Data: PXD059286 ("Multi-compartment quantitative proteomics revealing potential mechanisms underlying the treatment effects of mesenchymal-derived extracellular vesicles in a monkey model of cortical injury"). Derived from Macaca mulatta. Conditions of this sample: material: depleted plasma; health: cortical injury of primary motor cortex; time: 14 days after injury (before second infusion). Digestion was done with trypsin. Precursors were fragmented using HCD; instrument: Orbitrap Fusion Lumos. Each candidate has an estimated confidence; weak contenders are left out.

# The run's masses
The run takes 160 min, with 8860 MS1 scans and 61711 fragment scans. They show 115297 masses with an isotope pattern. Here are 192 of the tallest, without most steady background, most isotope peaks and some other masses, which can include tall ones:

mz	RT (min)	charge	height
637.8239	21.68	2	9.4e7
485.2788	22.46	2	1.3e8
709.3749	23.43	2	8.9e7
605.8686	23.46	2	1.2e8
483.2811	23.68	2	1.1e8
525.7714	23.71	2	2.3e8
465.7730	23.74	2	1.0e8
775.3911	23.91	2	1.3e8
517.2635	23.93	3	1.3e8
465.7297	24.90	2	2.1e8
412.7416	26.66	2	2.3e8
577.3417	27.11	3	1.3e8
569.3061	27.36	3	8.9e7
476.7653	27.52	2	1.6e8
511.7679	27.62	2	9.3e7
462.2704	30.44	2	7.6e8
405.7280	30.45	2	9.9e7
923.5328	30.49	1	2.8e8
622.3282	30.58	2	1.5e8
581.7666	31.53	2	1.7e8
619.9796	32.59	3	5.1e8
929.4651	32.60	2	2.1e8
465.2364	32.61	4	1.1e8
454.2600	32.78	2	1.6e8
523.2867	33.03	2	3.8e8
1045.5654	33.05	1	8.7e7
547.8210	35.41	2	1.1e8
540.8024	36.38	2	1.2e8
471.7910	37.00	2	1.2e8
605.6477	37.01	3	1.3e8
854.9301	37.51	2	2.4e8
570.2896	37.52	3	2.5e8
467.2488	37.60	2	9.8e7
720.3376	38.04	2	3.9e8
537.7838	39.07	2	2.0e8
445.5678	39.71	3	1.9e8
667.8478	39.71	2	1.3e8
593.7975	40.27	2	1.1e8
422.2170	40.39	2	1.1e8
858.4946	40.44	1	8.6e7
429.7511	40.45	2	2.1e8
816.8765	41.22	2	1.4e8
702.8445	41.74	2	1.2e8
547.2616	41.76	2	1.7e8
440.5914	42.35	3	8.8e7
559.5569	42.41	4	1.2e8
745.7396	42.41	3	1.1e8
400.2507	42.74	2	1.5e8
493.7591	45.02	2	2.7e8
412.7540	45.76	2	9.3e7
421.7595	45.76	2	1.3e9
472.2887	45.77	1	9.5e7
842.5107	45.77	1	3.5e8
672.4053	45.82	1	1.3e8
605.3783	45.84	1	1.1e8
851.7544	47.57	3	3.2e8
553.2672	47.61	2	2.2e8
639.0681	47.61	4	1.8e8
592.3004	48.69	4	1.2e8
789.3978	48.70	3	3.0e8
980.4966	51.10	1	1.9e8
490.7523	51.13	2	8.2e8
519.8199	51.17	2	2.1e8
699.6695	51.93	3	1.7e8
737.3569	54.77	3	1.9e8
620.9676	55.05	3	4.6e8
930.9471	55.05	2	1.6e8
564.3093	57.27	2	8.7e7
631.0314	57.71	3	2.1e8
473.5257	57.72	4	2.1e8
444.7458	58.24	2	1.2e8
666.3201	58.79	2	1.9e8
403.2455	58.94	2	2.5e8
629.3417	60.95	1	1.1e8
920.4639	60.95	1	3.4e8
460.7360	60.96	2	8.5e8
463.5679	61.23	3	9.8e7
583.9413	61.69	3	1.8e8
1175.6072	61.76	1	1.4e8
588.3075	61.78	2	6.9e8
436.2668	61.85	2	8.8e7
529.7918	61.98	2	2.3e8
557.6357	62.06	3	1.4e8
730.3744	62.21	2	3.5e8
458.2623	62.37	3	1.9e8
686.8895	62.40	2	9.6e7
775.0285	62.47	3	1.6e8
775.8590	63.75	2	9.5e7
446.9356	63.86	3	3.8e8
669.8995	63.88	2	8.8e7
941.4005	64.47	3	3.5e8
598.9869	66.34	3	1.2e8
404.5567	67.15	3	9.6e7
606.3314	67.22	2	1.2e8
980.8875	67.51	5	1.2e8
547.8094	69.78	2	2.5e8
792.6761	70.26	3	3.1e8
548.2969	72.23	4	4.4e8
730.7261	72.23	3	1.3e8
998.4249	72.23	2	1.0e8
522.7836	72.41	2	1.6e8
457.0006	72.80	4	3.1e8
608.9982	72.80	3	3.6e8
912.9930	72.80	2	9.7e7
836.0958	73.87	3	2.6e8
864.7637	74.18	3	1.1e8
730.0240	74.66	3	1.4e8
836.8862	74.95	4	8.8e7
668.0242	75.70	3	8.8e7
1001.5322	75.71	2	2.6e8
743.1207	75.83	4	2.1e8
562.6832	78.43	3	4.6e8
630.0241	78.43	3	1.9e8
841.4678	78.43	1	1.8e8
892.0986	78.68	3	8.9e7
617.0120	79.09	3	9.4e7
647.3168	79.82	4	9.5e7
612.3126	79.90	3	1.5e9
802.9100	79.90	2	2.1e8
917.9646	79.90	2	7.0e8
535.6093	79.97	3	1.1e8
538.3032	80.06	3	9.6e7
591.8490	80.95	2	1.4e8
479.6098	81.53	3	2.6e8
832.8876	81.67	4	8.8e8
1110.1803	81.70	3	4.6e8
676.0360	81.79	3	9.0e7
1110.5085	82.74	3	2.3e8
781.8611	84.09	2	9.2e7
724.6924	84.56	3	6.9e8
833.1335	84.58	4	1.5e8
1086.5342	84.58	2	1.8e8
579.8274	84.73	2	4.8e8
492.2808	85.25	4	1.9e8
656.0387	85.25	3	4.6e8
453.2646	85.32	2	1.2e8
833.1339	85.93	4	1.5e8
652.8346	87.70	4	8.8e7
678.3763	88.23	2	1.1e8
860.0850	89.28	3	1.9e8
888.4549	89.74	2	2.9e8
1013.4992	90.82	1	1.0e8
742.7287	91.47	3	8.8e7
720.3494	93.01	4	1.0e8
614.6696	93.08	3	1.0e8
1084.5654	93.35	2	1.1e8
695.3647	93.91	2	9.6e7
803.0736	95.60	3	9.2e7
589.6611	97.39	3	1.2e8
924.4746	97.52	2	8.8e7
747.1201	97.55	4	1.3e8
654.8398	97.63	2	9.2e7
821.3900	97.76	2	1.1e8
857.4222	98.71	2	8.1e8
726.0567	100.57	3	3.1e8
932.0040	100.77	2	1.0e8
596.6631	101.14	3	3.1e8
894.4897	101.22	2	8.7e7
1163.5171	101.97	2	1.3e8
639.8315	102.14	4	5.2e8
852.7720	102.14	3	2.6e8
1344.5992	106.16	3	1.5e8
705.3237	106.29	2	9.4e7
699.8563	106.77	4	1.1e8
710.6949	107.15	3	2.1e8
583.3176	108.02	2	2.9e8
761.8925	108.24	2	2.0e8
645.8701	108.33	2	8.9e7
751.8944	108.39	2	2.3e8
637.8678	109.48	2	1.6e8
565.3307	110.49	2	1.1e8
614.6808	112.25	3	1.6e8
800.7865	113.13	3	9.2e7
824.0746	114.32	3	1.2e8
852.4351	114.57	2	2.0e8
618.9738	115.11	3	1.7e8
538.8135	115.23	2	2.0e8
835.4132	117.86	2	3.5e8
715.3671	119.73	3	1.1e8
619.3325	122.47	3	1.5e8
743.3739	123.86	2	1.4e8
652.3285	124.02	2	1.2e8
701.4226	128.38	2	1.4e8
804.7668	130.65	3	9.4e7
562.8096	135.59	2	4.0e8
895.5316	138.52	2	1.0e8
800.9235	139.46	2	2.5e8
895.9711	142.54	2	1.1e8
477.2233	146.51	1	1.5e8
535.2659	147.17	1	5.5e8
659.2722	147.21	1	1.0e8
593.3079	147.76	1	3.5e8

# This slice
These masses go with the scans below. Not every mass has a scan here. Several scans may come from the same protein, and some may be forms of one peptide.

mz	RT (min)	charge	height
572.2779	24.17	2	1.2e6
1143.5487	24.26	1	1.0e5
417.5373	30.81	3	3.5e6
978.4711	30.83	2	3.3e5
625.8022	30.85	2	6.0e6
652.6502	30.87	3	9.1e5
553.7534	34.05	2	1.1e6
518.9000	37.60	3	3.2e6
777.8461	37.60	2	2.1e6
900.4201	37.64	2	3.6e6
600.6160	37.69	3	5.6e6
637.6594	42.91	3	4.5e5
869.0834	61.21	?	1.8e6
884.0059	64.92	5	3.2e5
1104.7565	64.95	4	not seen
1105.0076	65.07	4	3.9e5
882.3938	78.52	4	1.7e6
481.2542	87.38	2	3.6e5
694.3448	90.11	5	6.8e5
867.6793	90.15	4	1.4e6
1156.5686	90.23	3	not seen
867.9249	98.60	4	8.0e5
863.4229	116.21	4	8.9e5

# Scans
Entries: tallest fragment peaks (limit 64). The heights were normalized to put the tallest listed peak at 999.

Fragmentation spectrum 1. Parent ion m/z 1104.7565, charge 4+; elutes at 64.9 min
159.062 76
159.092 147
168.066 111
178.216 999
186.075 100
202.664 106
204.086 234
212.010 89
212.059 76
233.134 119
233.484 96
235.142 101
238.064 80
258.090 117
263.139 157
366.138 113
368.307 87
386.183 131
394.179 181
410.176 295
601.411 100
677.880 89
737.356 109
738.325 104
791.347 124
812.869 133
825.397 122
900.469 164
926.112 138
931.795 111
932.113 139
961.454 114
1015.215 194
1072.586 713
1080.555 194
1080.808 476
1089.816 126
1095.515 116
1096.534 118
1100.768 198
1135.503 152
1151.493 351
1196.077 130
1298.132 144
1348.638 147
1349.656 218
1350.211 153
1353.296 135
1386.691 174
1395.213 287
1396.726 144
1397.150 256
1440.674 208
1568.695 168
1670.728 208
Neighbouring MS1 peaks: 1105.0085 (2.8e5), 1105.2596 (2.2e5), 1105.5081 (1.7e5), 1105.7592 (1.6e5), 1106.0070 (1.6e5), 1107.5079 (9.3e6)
Rank 1: WSSPPHC[Carbamidomethyl]EGLPC[Carbamidomethyl]KSPPEISHGVVAHTSDSYQYGEEVTYK
Confidence in the match: weak
Ions assigned:
y7: 825.397
y13: 1568.695
y20++: 1135.503
y24++: 1348.638
y25++: 1397.150
y26++: 1440.674
b10: 1151.493
imm W: 159.092

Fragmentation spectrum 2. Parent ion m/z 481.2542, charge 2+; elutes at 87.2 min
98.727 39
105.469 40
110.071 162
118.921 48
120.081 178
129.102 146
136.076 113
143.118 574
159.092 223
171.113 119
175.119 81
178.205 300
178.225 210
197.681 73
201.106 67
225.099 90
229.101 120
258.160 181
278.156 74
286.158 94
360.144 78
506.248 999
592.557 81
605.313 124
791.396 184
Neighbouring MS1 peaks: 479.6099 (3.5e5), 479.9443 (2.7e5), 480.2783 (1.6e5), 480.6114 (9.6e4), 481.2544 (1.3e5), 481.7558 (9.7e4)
Rank 1: AVWVPMMK
Confidence in the match: very strong
Ions assigned:
y2: 278.156
y4: 506.248
y5: 605.313
y6: 791.396
b2: 171.113
y1-H2O: 129.102
a2: 143.118
internal PM-CO: 201.106
internal PM: 229.101
internal VW-CO: 258.160
internal VW: 286.158
internal PMM: 360.144
imm W: 159.092

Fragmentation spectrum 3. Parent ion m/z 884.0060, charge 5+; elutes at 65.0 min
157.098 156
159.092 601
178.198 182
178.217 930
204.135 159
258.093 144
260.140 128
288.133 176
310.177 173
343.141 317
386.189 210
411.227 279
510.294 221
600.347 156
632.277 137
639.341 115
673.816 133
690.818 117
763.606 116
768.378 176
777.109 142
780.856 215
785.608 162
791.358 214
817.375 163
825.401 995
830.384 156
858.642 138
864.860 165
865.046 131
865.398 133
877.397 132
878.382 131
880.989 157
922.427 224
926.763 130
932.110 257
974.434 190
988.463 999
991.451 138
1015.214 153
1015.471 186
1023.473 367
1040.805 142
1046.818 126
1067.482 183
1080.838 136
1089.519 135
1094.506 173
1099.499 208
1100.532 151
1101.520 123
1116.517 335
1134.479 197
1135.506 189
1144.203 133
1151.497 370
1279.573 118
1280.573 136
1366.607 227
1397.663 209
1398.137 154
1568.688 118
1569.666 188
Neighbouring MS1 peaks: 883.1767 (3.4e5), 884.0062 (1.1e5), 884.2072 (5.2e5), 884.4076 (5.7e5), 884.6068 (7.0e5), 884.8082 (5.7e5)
Rank 1: WSSPPHC[Carbamidomethyl]EGLPC[Carbamidomethyl]KSPPEISHGVVAHTSDSYQYGEEVTYK
Confidence in the match: strong
Ions assigned:
y2: 310.177
y3: 411.227
y4: 510.294
y5: 639.341
y6: 768.378
y7: 825.401
y8: 988.463
y9: 1116.517
y10: 1279.573
y11: 1366.607
y13: 1568.688
y20++: 1135.506
b10: 1151.497
y9-NH3: 1099.499
b3-H2O: 343.141
internal PC[Carbamidomethyl]K: 386.189
imm W: 159.092
y10 M+1: 1280.573

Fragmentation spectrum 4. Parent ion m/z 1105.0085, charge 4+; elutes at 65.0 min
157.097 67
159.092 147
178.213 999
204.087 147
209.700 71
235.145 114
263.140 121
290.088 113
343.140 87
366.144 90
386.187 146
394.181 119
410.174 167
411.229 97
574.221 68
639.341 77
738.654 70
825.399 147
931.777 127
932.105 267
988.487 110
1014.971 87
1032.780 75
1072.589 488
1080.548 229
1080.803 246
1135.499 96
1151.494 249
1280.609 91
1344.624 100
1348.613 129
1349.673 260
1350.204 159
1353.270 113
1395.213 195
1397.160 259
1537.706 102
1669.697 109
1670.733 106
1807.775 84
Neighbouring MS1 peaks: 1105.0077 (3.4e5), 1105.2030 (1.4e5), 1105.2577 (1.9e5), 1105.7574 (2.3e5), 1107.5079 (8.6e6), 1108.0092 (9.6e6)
Rank 1: WSSPPHC[Carbamidomethyl]EGLPC[Carbamidomethyl]KSPPEISHGVVAHTSDSYQYGEEVTYK with an M+1 precursor
Confidence in the match: weak
Ions assigned:
y3: 411.229
y5: 639.341
y7: 825.399
y14: 1669.697
y20++: 1135.499
y24++: 1348.613
y25++: 1397.160
y25+++: 931.777
b10: 1151.494
b3-H2O: 343.140
internal PC[Carbamidomethyl]K: 386.187
imm W: 159.092
y25+++ M+1: 932.105

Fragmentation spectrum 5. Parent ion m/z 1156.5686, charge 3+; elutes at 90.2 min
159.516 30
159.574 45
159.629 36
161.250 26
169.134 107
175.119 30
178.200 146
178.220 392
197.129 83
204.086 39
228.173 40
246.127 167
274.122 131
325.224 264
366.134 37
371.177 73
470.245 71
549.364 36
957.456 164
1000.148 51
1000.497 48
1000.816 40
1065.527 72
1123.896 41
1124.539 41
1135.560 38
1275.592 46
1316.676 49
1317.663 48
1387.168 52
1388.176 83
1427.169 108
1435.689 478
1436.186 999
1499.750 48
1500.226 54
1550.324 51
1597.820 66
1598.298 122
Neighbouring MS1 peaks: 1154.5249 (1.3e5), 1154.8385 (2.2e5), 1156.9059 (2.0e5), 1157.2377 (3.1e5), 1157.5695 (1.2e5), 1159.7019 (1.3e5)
Rank 1: C[Carbamidomethyl]LPVKPPENGKIMSGAMEPDREYYFGQVVR
Confidence in the match: strong
Ions assigned:
y1: 175.119
y10: 1316.676
y19++: 1124.539
y24++: 1387.168
y25++: 1435.689
y26++: 1499.750
y28++: 1597.820
b2: 274.122
b3: 371.177
b4: 470.245
y25-NH3++: 1427.169
a2: 246.127
internal PVK: 325.224
y25++ M+1: 1436.186

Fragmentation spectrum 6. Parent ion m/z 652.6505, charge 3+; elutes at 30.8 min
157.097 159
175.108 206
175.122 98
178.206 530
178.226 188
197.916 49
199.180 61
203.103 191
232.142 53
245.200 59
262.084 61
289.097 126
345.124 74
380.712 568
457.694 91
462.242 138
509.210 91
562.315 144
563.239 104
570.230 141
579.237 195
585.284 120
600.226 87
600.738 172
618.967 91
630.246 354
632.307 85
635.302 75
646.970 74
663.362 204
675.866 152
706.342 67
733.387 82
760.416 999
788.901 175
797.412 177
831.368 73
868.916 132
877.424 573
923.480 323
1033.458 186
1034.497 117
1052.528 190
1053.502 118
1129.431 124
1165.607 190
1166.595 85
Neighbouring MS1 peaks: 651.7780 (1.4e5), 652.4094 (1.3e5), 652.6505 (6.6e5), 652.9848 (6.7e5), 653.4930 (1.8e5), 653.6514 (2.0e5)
Rank 1: TTC[Carbamidomethyl]QDGKLEYPTC[Carbamidomethyl]VKR
Confidence in the match: very strong
Ions assigned:
y1: 175.122
y4: 562.315
y5: 663.362
y6: 760.416
y6++: 380.712
y7: 923.480
y7++: 462.242
y8: 1052.528
y9: 1165.607
y11++: 675.866
y12++: 733.387
y13++: 797.412
y14++: 877.424
y14+++: 585.284
y15+++: 618.967
b2: 203.103
b9: 1033.458
y13-NH3++: 788.901
y14-NH3++: 868.916
b3-H2O: 345.124
a2: 175.108
prec-NH3+++: 646.970
internal TC[Carbamidomethyl]: 262.084
internal C[Carbamidomethyl]Q: 289.097

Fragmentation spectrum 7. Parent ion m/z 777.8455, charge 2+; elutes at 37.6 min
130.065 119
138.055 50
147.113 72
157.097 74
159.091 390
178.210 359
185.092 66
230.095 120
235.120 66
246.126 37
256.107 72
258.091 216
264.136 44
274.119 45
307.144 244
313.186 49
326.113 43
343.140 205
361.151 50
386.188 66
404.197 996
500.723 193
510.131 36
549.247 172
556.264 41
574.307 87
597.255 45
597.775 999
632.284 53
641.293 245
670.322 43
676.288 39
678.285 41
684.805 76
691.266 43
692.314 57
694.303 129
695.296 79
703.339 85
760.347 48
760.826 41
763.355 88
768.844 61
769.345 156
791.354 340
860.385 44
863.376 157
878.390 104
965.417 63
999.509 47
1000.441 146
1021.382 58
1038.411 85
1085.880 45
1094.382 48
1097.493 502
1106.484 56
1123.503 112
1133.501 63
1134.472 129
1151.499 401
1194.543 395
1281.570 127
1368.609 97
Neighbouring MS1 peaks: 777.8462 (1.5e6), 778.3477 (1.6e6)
Rank 1: WSSPPHC[Carbamidomethyl]EGLPC[Carbamidomethyl]K
Confidence in the match: very strong
Ions assigned:
y1: 147.113
y2: 307.144
y3: 404.197
y5: 574.307
y6: 703.339
y7: 863.376
y8: 1000.441
y8++: 500.723
y9: 1097.493
y9++: 549.247
y10: 1194.543
y10++: 597.775
y11: 1281.570
y11++: 641.293
y12: 1368.609
y12++: 684.805
b2: 274.119
b3: 361.151
b6: 692.314
b9: 1038.411
b10: 1151.499
y3-H2O: 386.188
y11-H2O++: 632.284
y12-NH3++: 676.288
b2-H2O: 256.107
b3-H2O: 343.140
a2: 246.126
a10: 1123.503
prec-H2O++: 768.844
internal SP-CO: 157.097
internal SP: 185.092
internal PC[Carbamidomethyl]-CO: 230.095
internal PH: 235.120
internal PC[Carbamidomethyl]: 258.091
internal PHC[Carbamidomethyl]EGL: 694.303
imm W: 159.091

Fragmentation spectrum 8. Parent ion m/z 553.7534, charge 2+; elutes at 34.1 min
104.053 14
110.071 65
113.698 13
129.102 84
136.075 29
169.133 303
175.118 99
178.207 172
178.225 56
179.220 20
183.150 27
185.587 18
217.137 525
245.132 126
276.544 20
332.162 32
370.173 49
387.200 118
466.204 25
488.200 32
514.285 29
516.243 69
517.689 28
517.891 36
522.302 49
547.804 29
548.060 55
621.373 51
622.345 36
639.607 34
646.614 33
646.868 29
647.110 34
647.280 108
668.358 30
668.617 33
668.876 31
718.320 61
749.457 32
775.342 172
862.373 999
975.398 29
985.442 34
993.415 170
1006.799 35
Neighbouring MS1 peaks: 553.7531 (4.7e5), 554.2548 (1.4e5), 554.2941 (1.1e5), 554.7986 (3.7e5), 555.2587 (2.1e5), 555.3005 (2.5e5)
Rank 1: IMSGAMEPDR
Confidence in the match: very strong
Ions assigned:
y1: 175.118
y3: 387.200
y4: 516.243
y5: 647.280
y6: 718.320
y7: 775.342
y8: 862.373
y9: 993.415
b2: 245.132
b3: 332.162
y3-NH3: 370.173
y9-H2O: 975.398
y9-H2O++: 488.200
a2: 217.137
imm M: 104.053

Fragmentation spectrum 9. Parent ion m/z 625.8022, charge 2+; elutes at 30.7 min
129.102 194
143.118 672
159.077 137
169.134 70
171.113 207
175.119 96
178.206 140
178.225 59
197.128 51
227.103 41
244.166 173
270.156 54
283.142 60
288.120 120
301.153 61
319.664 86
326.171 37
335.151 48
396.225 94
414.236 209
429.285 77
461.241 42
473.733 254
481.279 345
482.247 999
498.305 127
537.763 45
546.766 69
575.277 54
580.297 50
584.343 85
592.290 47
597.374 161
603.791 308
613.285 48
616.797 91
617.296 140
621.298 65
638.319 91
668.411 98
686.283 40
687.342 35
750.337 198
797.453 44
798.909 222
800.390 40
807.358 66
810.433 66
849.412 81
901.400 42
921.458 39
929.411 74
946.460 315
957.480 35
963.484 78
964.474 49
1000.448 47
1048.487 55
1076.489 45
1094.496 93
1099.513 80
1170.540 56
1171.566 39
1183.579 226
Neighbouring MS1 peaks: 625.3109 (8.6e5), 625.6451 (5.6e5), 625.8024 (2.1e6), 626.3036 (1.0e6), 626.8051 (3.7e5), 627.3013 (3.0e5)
Rank 1: TGEPVEFRC[Carbamidomethyl]R
Confidence in the match: very strong
Ions assigned:
y1: 175.119
y2: 335.151
y4: 638.319
y7: 963.484
y7++: 482.247
y8++: 546.766
y9++: 575.277
b2: 159.077
b3: 288.120
b6: 613.285
b9: 1076.489
y4-NH3: 621.298
y5-NH3: 750.337
y6-NH3: 849.412
y7-NH3: 946.460
y7-NH3++: 473.733
y8-H2O++: 537.763
a9: 1048.487
prec-H2O++: 616.797
prec-NH3++: 617.296
internal EPV: 326.171

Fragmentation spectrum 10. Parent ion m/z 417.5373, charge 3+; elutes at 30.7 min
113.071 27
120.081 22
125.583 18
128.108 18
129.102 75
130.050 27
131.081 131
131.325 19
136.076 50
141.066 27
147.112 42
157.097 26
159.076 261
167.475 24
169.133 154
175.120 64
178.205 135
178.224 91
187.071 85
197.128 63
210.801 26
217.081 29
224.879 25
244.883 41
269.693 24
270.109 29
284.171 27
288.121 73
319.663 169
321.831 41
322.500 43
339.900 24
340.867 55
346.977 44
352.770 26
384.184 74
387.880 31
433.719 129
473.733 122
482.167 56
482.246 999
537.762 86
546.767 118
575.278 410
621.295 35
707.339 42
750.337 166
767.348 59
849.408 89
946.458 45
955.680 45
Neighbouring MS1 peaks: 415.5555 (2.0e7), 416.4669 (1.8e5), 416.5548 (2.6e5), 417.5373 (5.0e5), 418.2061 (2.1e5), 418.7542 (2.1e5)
Same neutral mass as scan 9, at another charge and at about the same time. The peaks in common include that scan's b2, b3, y1, y7++, y8++ and y9++.
Rank 1: TGEPVEFRC[Carbamidomethyl]R
Confidence in the match: very strong
Ions assigned:
y1: 175.120
y4++: 319.663
y5++: 384.184
y6++: 433.719
y7++: 482.246
y7+++: 321.831
y8++: 546.767
y9++: 575.278
b2: 159.076
b3: 288.121
y4-NH3: 621.295
y5-NH3: 750.337
y6-NH3: 849.408
y7-NH3: 946.458
y7-NH3++: 473.733
y8-H2O++: 537.762
b2-H2O: 141.066
b3-H2O: 270.109
a2: 131.081
internal PV-CO: 169.133
internal GE: 187.071
internal PV: 197.128
imm F: 120.081

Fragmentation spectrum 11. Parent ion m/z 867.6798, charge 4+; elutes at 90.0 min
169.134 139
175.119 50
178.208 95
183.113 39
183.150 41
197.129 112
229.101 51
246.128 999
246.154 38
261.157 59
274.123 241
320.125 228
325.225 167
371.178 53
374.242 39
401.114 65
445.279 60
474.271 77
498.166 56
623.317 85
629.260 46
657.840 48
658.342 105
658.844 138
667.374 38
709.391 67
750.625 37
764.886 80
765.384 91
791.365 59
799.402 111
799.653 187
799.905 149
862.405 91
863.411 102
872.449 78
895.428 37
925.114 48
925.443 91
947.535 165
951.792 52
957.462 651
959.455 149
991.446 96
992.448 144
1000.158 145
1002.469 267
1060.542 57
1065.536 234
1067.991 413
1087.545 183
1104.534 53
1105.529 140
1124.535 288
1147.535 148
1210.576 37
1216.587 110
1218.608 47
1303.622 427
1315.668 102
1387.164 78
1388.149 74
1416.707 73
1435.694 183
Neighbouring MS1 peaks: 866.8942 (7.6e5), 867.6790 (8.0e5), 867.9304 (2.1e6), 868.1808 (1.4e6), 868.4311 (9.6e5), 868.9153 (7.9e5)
The same neutral mass as scan 5, at another charge and at about the same time. Shared peaks include scan 5's b2, b3, y1, y19++, y24++ and y25++.
Rank 1: C[Carbamidomethyl]LPVKPPENGKIMSGAMEPDREYYFGQVVR
Confidence in the match: strong
Ions assigned:
y1: 175.119
y10++: 658.844
y12++: 764.886
y17++: 1002.469
y18++: 1067.991
y19++: 1124.535
y24++: 1387.164
y24+++: 925.114
y25++: 1435.694
y25+++: 957.462
y26+++: 1000.158
y28+++: 1065.536
y28++++: 799.402
b2: 274.123
b3: 371.178
b12++: 667.374
b22-NH3++: 1210.576
a2: 246.128
internal PV-CO: 169.134
internal PV: 197.129
internal PVK: 325.225
internal PPENGK: 623.317
y12++ M+1: 765.384
y28++++ M+1: 799.653
y28++++ M+2: 799.905
y24+++ M+1: 925.443

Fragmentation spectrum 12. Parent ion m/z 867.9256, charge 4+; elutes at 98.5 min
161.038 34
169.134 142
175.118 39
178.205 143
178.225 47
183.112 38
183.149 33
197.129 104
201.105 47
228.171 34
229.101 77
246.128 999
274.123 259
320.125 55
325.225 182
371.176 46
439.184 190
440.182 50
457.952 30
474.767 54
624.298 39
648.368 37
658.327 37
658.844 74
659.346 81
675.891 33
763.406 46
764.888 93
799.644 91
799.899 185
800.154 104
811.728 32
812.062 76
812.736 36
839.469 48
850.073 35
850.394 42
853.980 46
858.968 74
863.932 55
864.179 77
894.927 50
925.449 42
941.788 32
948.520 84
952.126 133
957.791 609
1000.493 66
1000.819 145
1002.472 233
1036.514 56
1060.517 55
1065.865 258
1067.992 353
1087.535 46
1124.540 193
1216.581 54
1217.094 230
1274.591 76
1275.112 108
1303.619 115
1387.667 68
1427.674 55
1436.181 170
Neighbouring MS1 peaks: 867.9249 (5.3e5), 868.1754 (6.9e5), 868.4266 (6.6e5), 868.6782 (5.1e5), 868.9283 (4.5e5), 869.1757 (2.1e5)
Against scan 11, this peptide measures about 0.98 Da heavier. Recurring here: scan 11's b2, b3, y1, y10++, y12++, y17++, y18++ and y19++. Moved by the same mass, divided by the ion's charge: that scan's y24++ to 1387.667, y24+++ to 925.449, y25++ to 1436.181, y25+++ to 957.791, y26+++ to 1000.493.
Rank 1: C[Carbamidomethyl]LPVKPPEN[Deamidated]GKIMSGAMEPDREYYFGQVVR
Confidence in the match: strong
Ions assigned:
y1: 175.118
y10++: 658.844
y12++: 764.888
y14++: 894.927
y17++: 1002.472
y18++: 1067.992
y19++: 1124.540
y21++: 1217.094
y21+++: 811.728
y22++: 1274.591
y22+++: 850.073
y24++: 1387.667
y24+++: 925.449
y25++: 1436.181
y25+++: 957.791
y26+++: 1000.493
y28+++: 1065.865
y28++++: 799.644
b2: 274.123
b3: 371.176
b9: 1036.514
y25-NH3++: 1427.674
b12-NH3++: 659.346
a2: 246.128
internal PV-CO: 169.134
internal PV: 197.129
internal VK: 228.171
internal PVK: 325.225
internal PPEN[Deamidated]: 439.184
internal PPEN[Deamidated]GK: 624.298
y28++++ M+1: 799.899
y28++++ M+2: 800.154
y21+++ M+1: 812.062
y26+++ M+1: 1000.819

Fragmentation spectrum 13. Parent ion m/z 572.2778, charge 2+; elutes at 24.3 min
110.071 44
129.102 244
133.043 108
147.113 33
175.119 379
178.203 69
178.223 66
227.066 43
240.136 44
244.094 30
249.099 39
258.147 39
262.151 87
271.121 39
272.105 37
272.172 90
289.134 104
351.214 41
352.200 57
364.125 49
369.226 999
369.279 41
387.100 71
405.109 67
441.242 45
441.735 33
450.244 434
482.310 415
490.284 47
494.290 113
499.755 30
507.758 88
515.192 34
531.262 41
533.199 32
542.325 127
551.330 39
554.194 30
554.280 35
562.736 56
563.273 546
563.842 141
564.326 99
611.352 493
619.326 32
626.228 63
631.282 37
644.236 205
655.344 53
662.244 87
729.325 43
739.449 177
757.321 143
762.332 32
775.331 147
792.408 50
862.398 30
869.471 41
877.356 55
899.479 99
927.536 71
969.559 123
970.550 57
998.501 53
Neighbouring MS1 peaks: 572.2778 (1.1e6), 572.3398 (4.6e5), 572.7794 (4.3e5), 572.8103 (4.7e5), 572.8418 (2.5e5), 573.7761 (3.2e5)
Rank 1: EDC[Carbamidomethyl]KELPPR
Confidence in the match: very strong
Ions assigned:
y1: 175.119
y2: 272.172
y3: 369.226
y4: 482.310
y5: 611.352
y6: 739.449
y7: 899.479
y7++: 450.244
y8++: 507.758
b3: 405.109
b4: 533.199
b5: 662.244
b6: 775.331
y3-H2O: 351.214
y3-NH3: 352.200
y7-H2O++: 441.242
y7-NH3++: 441.735
b2-H2O: 227.066
b3-H2O: 387.100
b4-H2O: 515.192
b5-H2O: 644.236
b6-H2O: 757.321
prec-H2O++: 563.273
internal KE-H2O: 240.136
internal KE: 258.147
internal C[Carbamidomethyl]K: 289.134
internal C[Carbamidomethyl]KEL: 531.262
imm C(cam): 133.043

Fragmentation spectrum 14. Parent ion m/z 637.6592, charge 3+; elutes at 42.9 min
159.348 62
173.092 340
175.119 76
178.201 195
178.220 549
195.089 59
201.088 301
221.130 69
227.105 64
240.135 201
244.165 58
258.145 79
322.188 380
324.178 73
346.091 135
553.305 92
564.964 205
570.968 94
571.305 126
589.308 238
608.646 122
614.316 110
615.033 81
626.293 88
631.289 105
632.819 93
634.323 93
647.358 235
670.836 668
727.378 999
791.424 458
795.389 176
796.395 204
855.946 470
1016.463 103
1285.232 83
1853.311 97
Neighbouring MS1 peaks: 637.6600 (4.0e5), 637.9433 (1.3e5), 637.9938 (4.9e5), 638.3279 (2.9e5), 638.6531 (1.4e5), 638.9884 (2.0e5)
Rank 1: AEEKLYSRTGEPVEFR
Confidence in the match: very strong
Ions assigned:
y1: 175.119
y2: 322.188
y5: 647.358
y5++: 324.178
y10++: 589.308
y11++: 670.836
y12++: 727.378
y13++: 791.424
y14++: 855.946
y14+++: 570.968
b2: 201.088
b5: 571.305
b11++: 632.819
b14++: 795.389
b5-H2O: 553.305
a2: 173.092
internal EP: 227.105
internal EK-H2O: 240.135
internal EK: 258.145

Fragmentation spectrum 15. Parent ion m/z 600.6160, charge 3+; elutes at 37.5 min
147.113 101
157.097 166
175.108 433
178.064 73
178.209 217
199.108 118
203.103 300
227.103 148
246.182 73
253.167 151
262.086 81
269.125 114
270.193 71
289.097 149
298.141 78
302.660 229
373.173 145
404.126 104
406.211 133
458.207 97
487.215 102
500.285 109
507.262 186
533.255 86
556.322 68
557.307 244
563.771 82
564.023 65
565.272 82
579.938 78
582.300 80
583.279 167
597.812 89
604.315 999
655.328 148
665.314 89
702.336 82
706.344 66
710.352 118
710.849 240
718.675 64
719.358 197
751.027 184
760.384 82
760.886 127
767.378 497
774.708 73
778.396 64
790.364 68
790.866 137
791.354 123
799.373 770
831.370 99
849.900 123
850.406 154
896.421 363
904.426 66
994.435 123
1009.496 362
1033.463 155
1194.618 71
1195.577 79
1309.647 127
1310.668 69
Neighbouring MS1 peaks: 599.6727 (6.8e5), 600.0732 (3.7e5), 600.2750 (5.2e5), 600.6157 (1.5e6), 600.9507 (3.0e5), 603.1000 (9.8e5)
Against scan 6, the neutral mass is about 156.10 Da lighter. Shared peaks include scan 6's b2 and b9. Moved by the same mass, divided by the ion's charge: scan 6's y4 to 406.211 (y3 here), y5 to 507.262 (y4 here), y6 to 604.315 (y5 here), y6++ to 302.660 (y5++ here), y7 to 767.378 (y6 here).
Rank 1: TTC[Carbamidomethyl]QDGKLEYPTC[Carbamidomethyl]VK
Confidence in the match: very strong
Ions assigned:
y1: 147.113
y2: 246.182
y3: 406.211
y4: 507.262
y5: 604.315
y5++: 302.660
y6: 767.378
y7: 896.421
y8: 1009.496
y10: 1194.618
y10++: 597.812
y11: 1309.647
y11++: 655.328
y12++: 719.358
y13++: 799.373
y13+++: 533.255
y14++: 849.900
b2: 203.103
b8: 904.426
b9: 1033.463
y12-H2O++: 710.352
y12-NH3++: 710.849
y13-H2O++: 790.364
y13-NH3++: 790.866
a2: 175.108
internal PT: 199.108
internal TC[Carbamidomethyl]: 262.086
internal C[Carbamidomethyl]Q: 289.097
internal C[Carbamidomethyl]QD: 404.126
internal PTC[Carbamidomethyl]V: 458.207
y14++ M+1: 850.406

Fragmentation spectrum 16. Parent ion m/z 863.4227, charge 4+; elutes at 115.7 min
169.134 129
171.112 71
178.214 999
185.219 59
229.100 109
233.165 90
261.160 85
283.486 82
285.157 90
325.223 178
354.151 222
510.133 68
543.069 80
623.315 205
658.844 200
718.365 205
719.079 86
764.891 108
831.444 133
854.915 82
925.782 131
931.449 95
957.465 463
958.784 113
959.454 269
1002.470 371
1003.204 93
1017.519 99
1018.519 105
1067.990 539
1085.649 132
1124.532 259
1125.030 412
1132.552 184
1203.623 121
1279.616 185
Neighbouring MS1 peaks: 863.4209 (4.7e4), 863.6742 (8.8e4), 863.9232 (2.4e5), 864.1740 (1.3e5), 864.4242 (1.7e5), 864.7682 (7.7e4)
Rank 1: C[Pyro-carbamidomethyl]LPVKPPENGKIMSGAMEPDREYYFGQVVR
Confidence in the match: very weak
Ions assigned:
y12++: 764.891
y17++: 1002.470
y19++: 1124.532
y25+++: 957.465
b3: 354.151
b9: 1018.519
b11: 1203.623
b12++: 658.844
b20++: 1067.990
a2: 229.100
internal GQV: 285.157
internal PVK: 325.223
internal PPENGK: 623.315
y19++ M+1: 1125.030

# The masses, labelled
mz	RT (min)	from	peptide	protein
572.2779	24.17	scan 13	EDC[Carbamidomethyl]KELPPR	CFH
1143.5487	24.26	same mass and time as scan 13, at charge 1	EDC[Carbamidomethyl]KELPPR	CFH
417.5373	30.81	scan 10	TGEPVEFRC[Carbamidomethyl]R	a variant or close relative of CFH
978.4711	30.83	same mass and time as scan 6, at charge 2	TTC[Carbamidomethyl]QDGKLEYPTC[Carbamidomethyl]VKR	a variant or close relative of CFH
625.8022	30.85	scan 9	TGEPVEFRC[Carbamidomethyl]R	a variant or close relative of CFH
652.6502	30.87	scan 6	TTC[Carbamidomethyl]QDGKLEYPTC[Carbamidomethyl]VKR	a variant or close relative of CFH
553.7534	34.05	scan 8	IMSGAMEPDR	a variant or close relative of CFH
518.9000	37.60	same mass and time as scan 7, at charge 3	WSSPPHC[Carbamidomethyl]EGLPC[Carbamidomethyl]K	a variant or close relative of CFH
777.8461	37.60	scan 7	WSSPPHC[Carbamidomethyl]EGLPC[Carbamidomethyl]K	a variant or close relative of CFH
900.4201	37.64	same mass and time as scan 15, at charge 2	TTC[Carbamidomethyl]QDGKLEYPTC[Carbamidomethyl]VK	a variant or close relative of CFH
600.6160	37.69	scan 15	TTC[Carbamidomethyl]QDGKLEYPTC[Carbamidomethyl]VK	a variant or close relative of CFH
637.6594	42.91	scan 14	AEEKLYSRTGEPVEFR	a variant or close relative of CFH
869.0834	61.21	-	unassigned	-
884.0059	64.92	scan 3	WSSPPHC[Carbamidomethyl]EGLPC[Carbamidomethyl]KSPPEISHGVVAHTSDSYQYGEEVTYK	a variant or close relative of CFH
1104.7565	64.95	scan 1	WSSPPHC[Carbamidomethyl]EGLPC[Carbamidomethyl]KSPPEISHGVVAHTSDSYQYGEEVTYK (uncertain)	a variant or close relative of CFH, if the peptide is right
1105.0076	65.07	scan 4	WSSPPHC[Carbamidomethyl]EGLPC[Carbamidomethyl]KSPPEISHGVVAHTSDSYQYGEEVTYK with an M+1 precursor (uncertain)	a variant or close relative of CFH, if the peptide is right
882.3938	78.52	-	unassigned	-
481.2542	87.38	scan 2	AVWVPMMK	Serpin domain-containing protein (G7MW31)
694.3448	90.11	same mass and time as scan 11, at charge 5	C[Carbamidomethyl]LPVKPPENGKIMSGAMEPDREYYFGQVVR	a variant or close relative of CFH
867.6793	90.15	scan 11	C[Carbamidomethyl]LPVKPPENGKIMSGAMEPDREYYFGQVVR	a variant or close relative of CFH
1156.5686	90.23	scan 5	C[Carbamidomethyl]LPVKPPENGKIMSGAMEPDREYYFGQVVR	a variant or close relative of CFH
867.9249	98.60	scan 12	C[Carbamidomethyl]LPVKPPEN[Deamidated]GKIMSGAMEPDREYYFGQVVR	a variant or close relative of CFH
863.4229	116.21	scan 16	C[Pyro-carbamidomethyl]LPVKPPENGKIMSGAMEPDREYYFGQVVR (only a guess)	a variant or close relative of CFH, if the peptide is right

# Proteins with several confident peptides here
- Scans 3, 5, 6, 7, 8, 9, 10, 11, 12, 13, 14 and 15: 9 peptides of Complement factor H (CFH, H9H3P6) or of its close relatives. Scans 1, 4 and 16 may belong here too.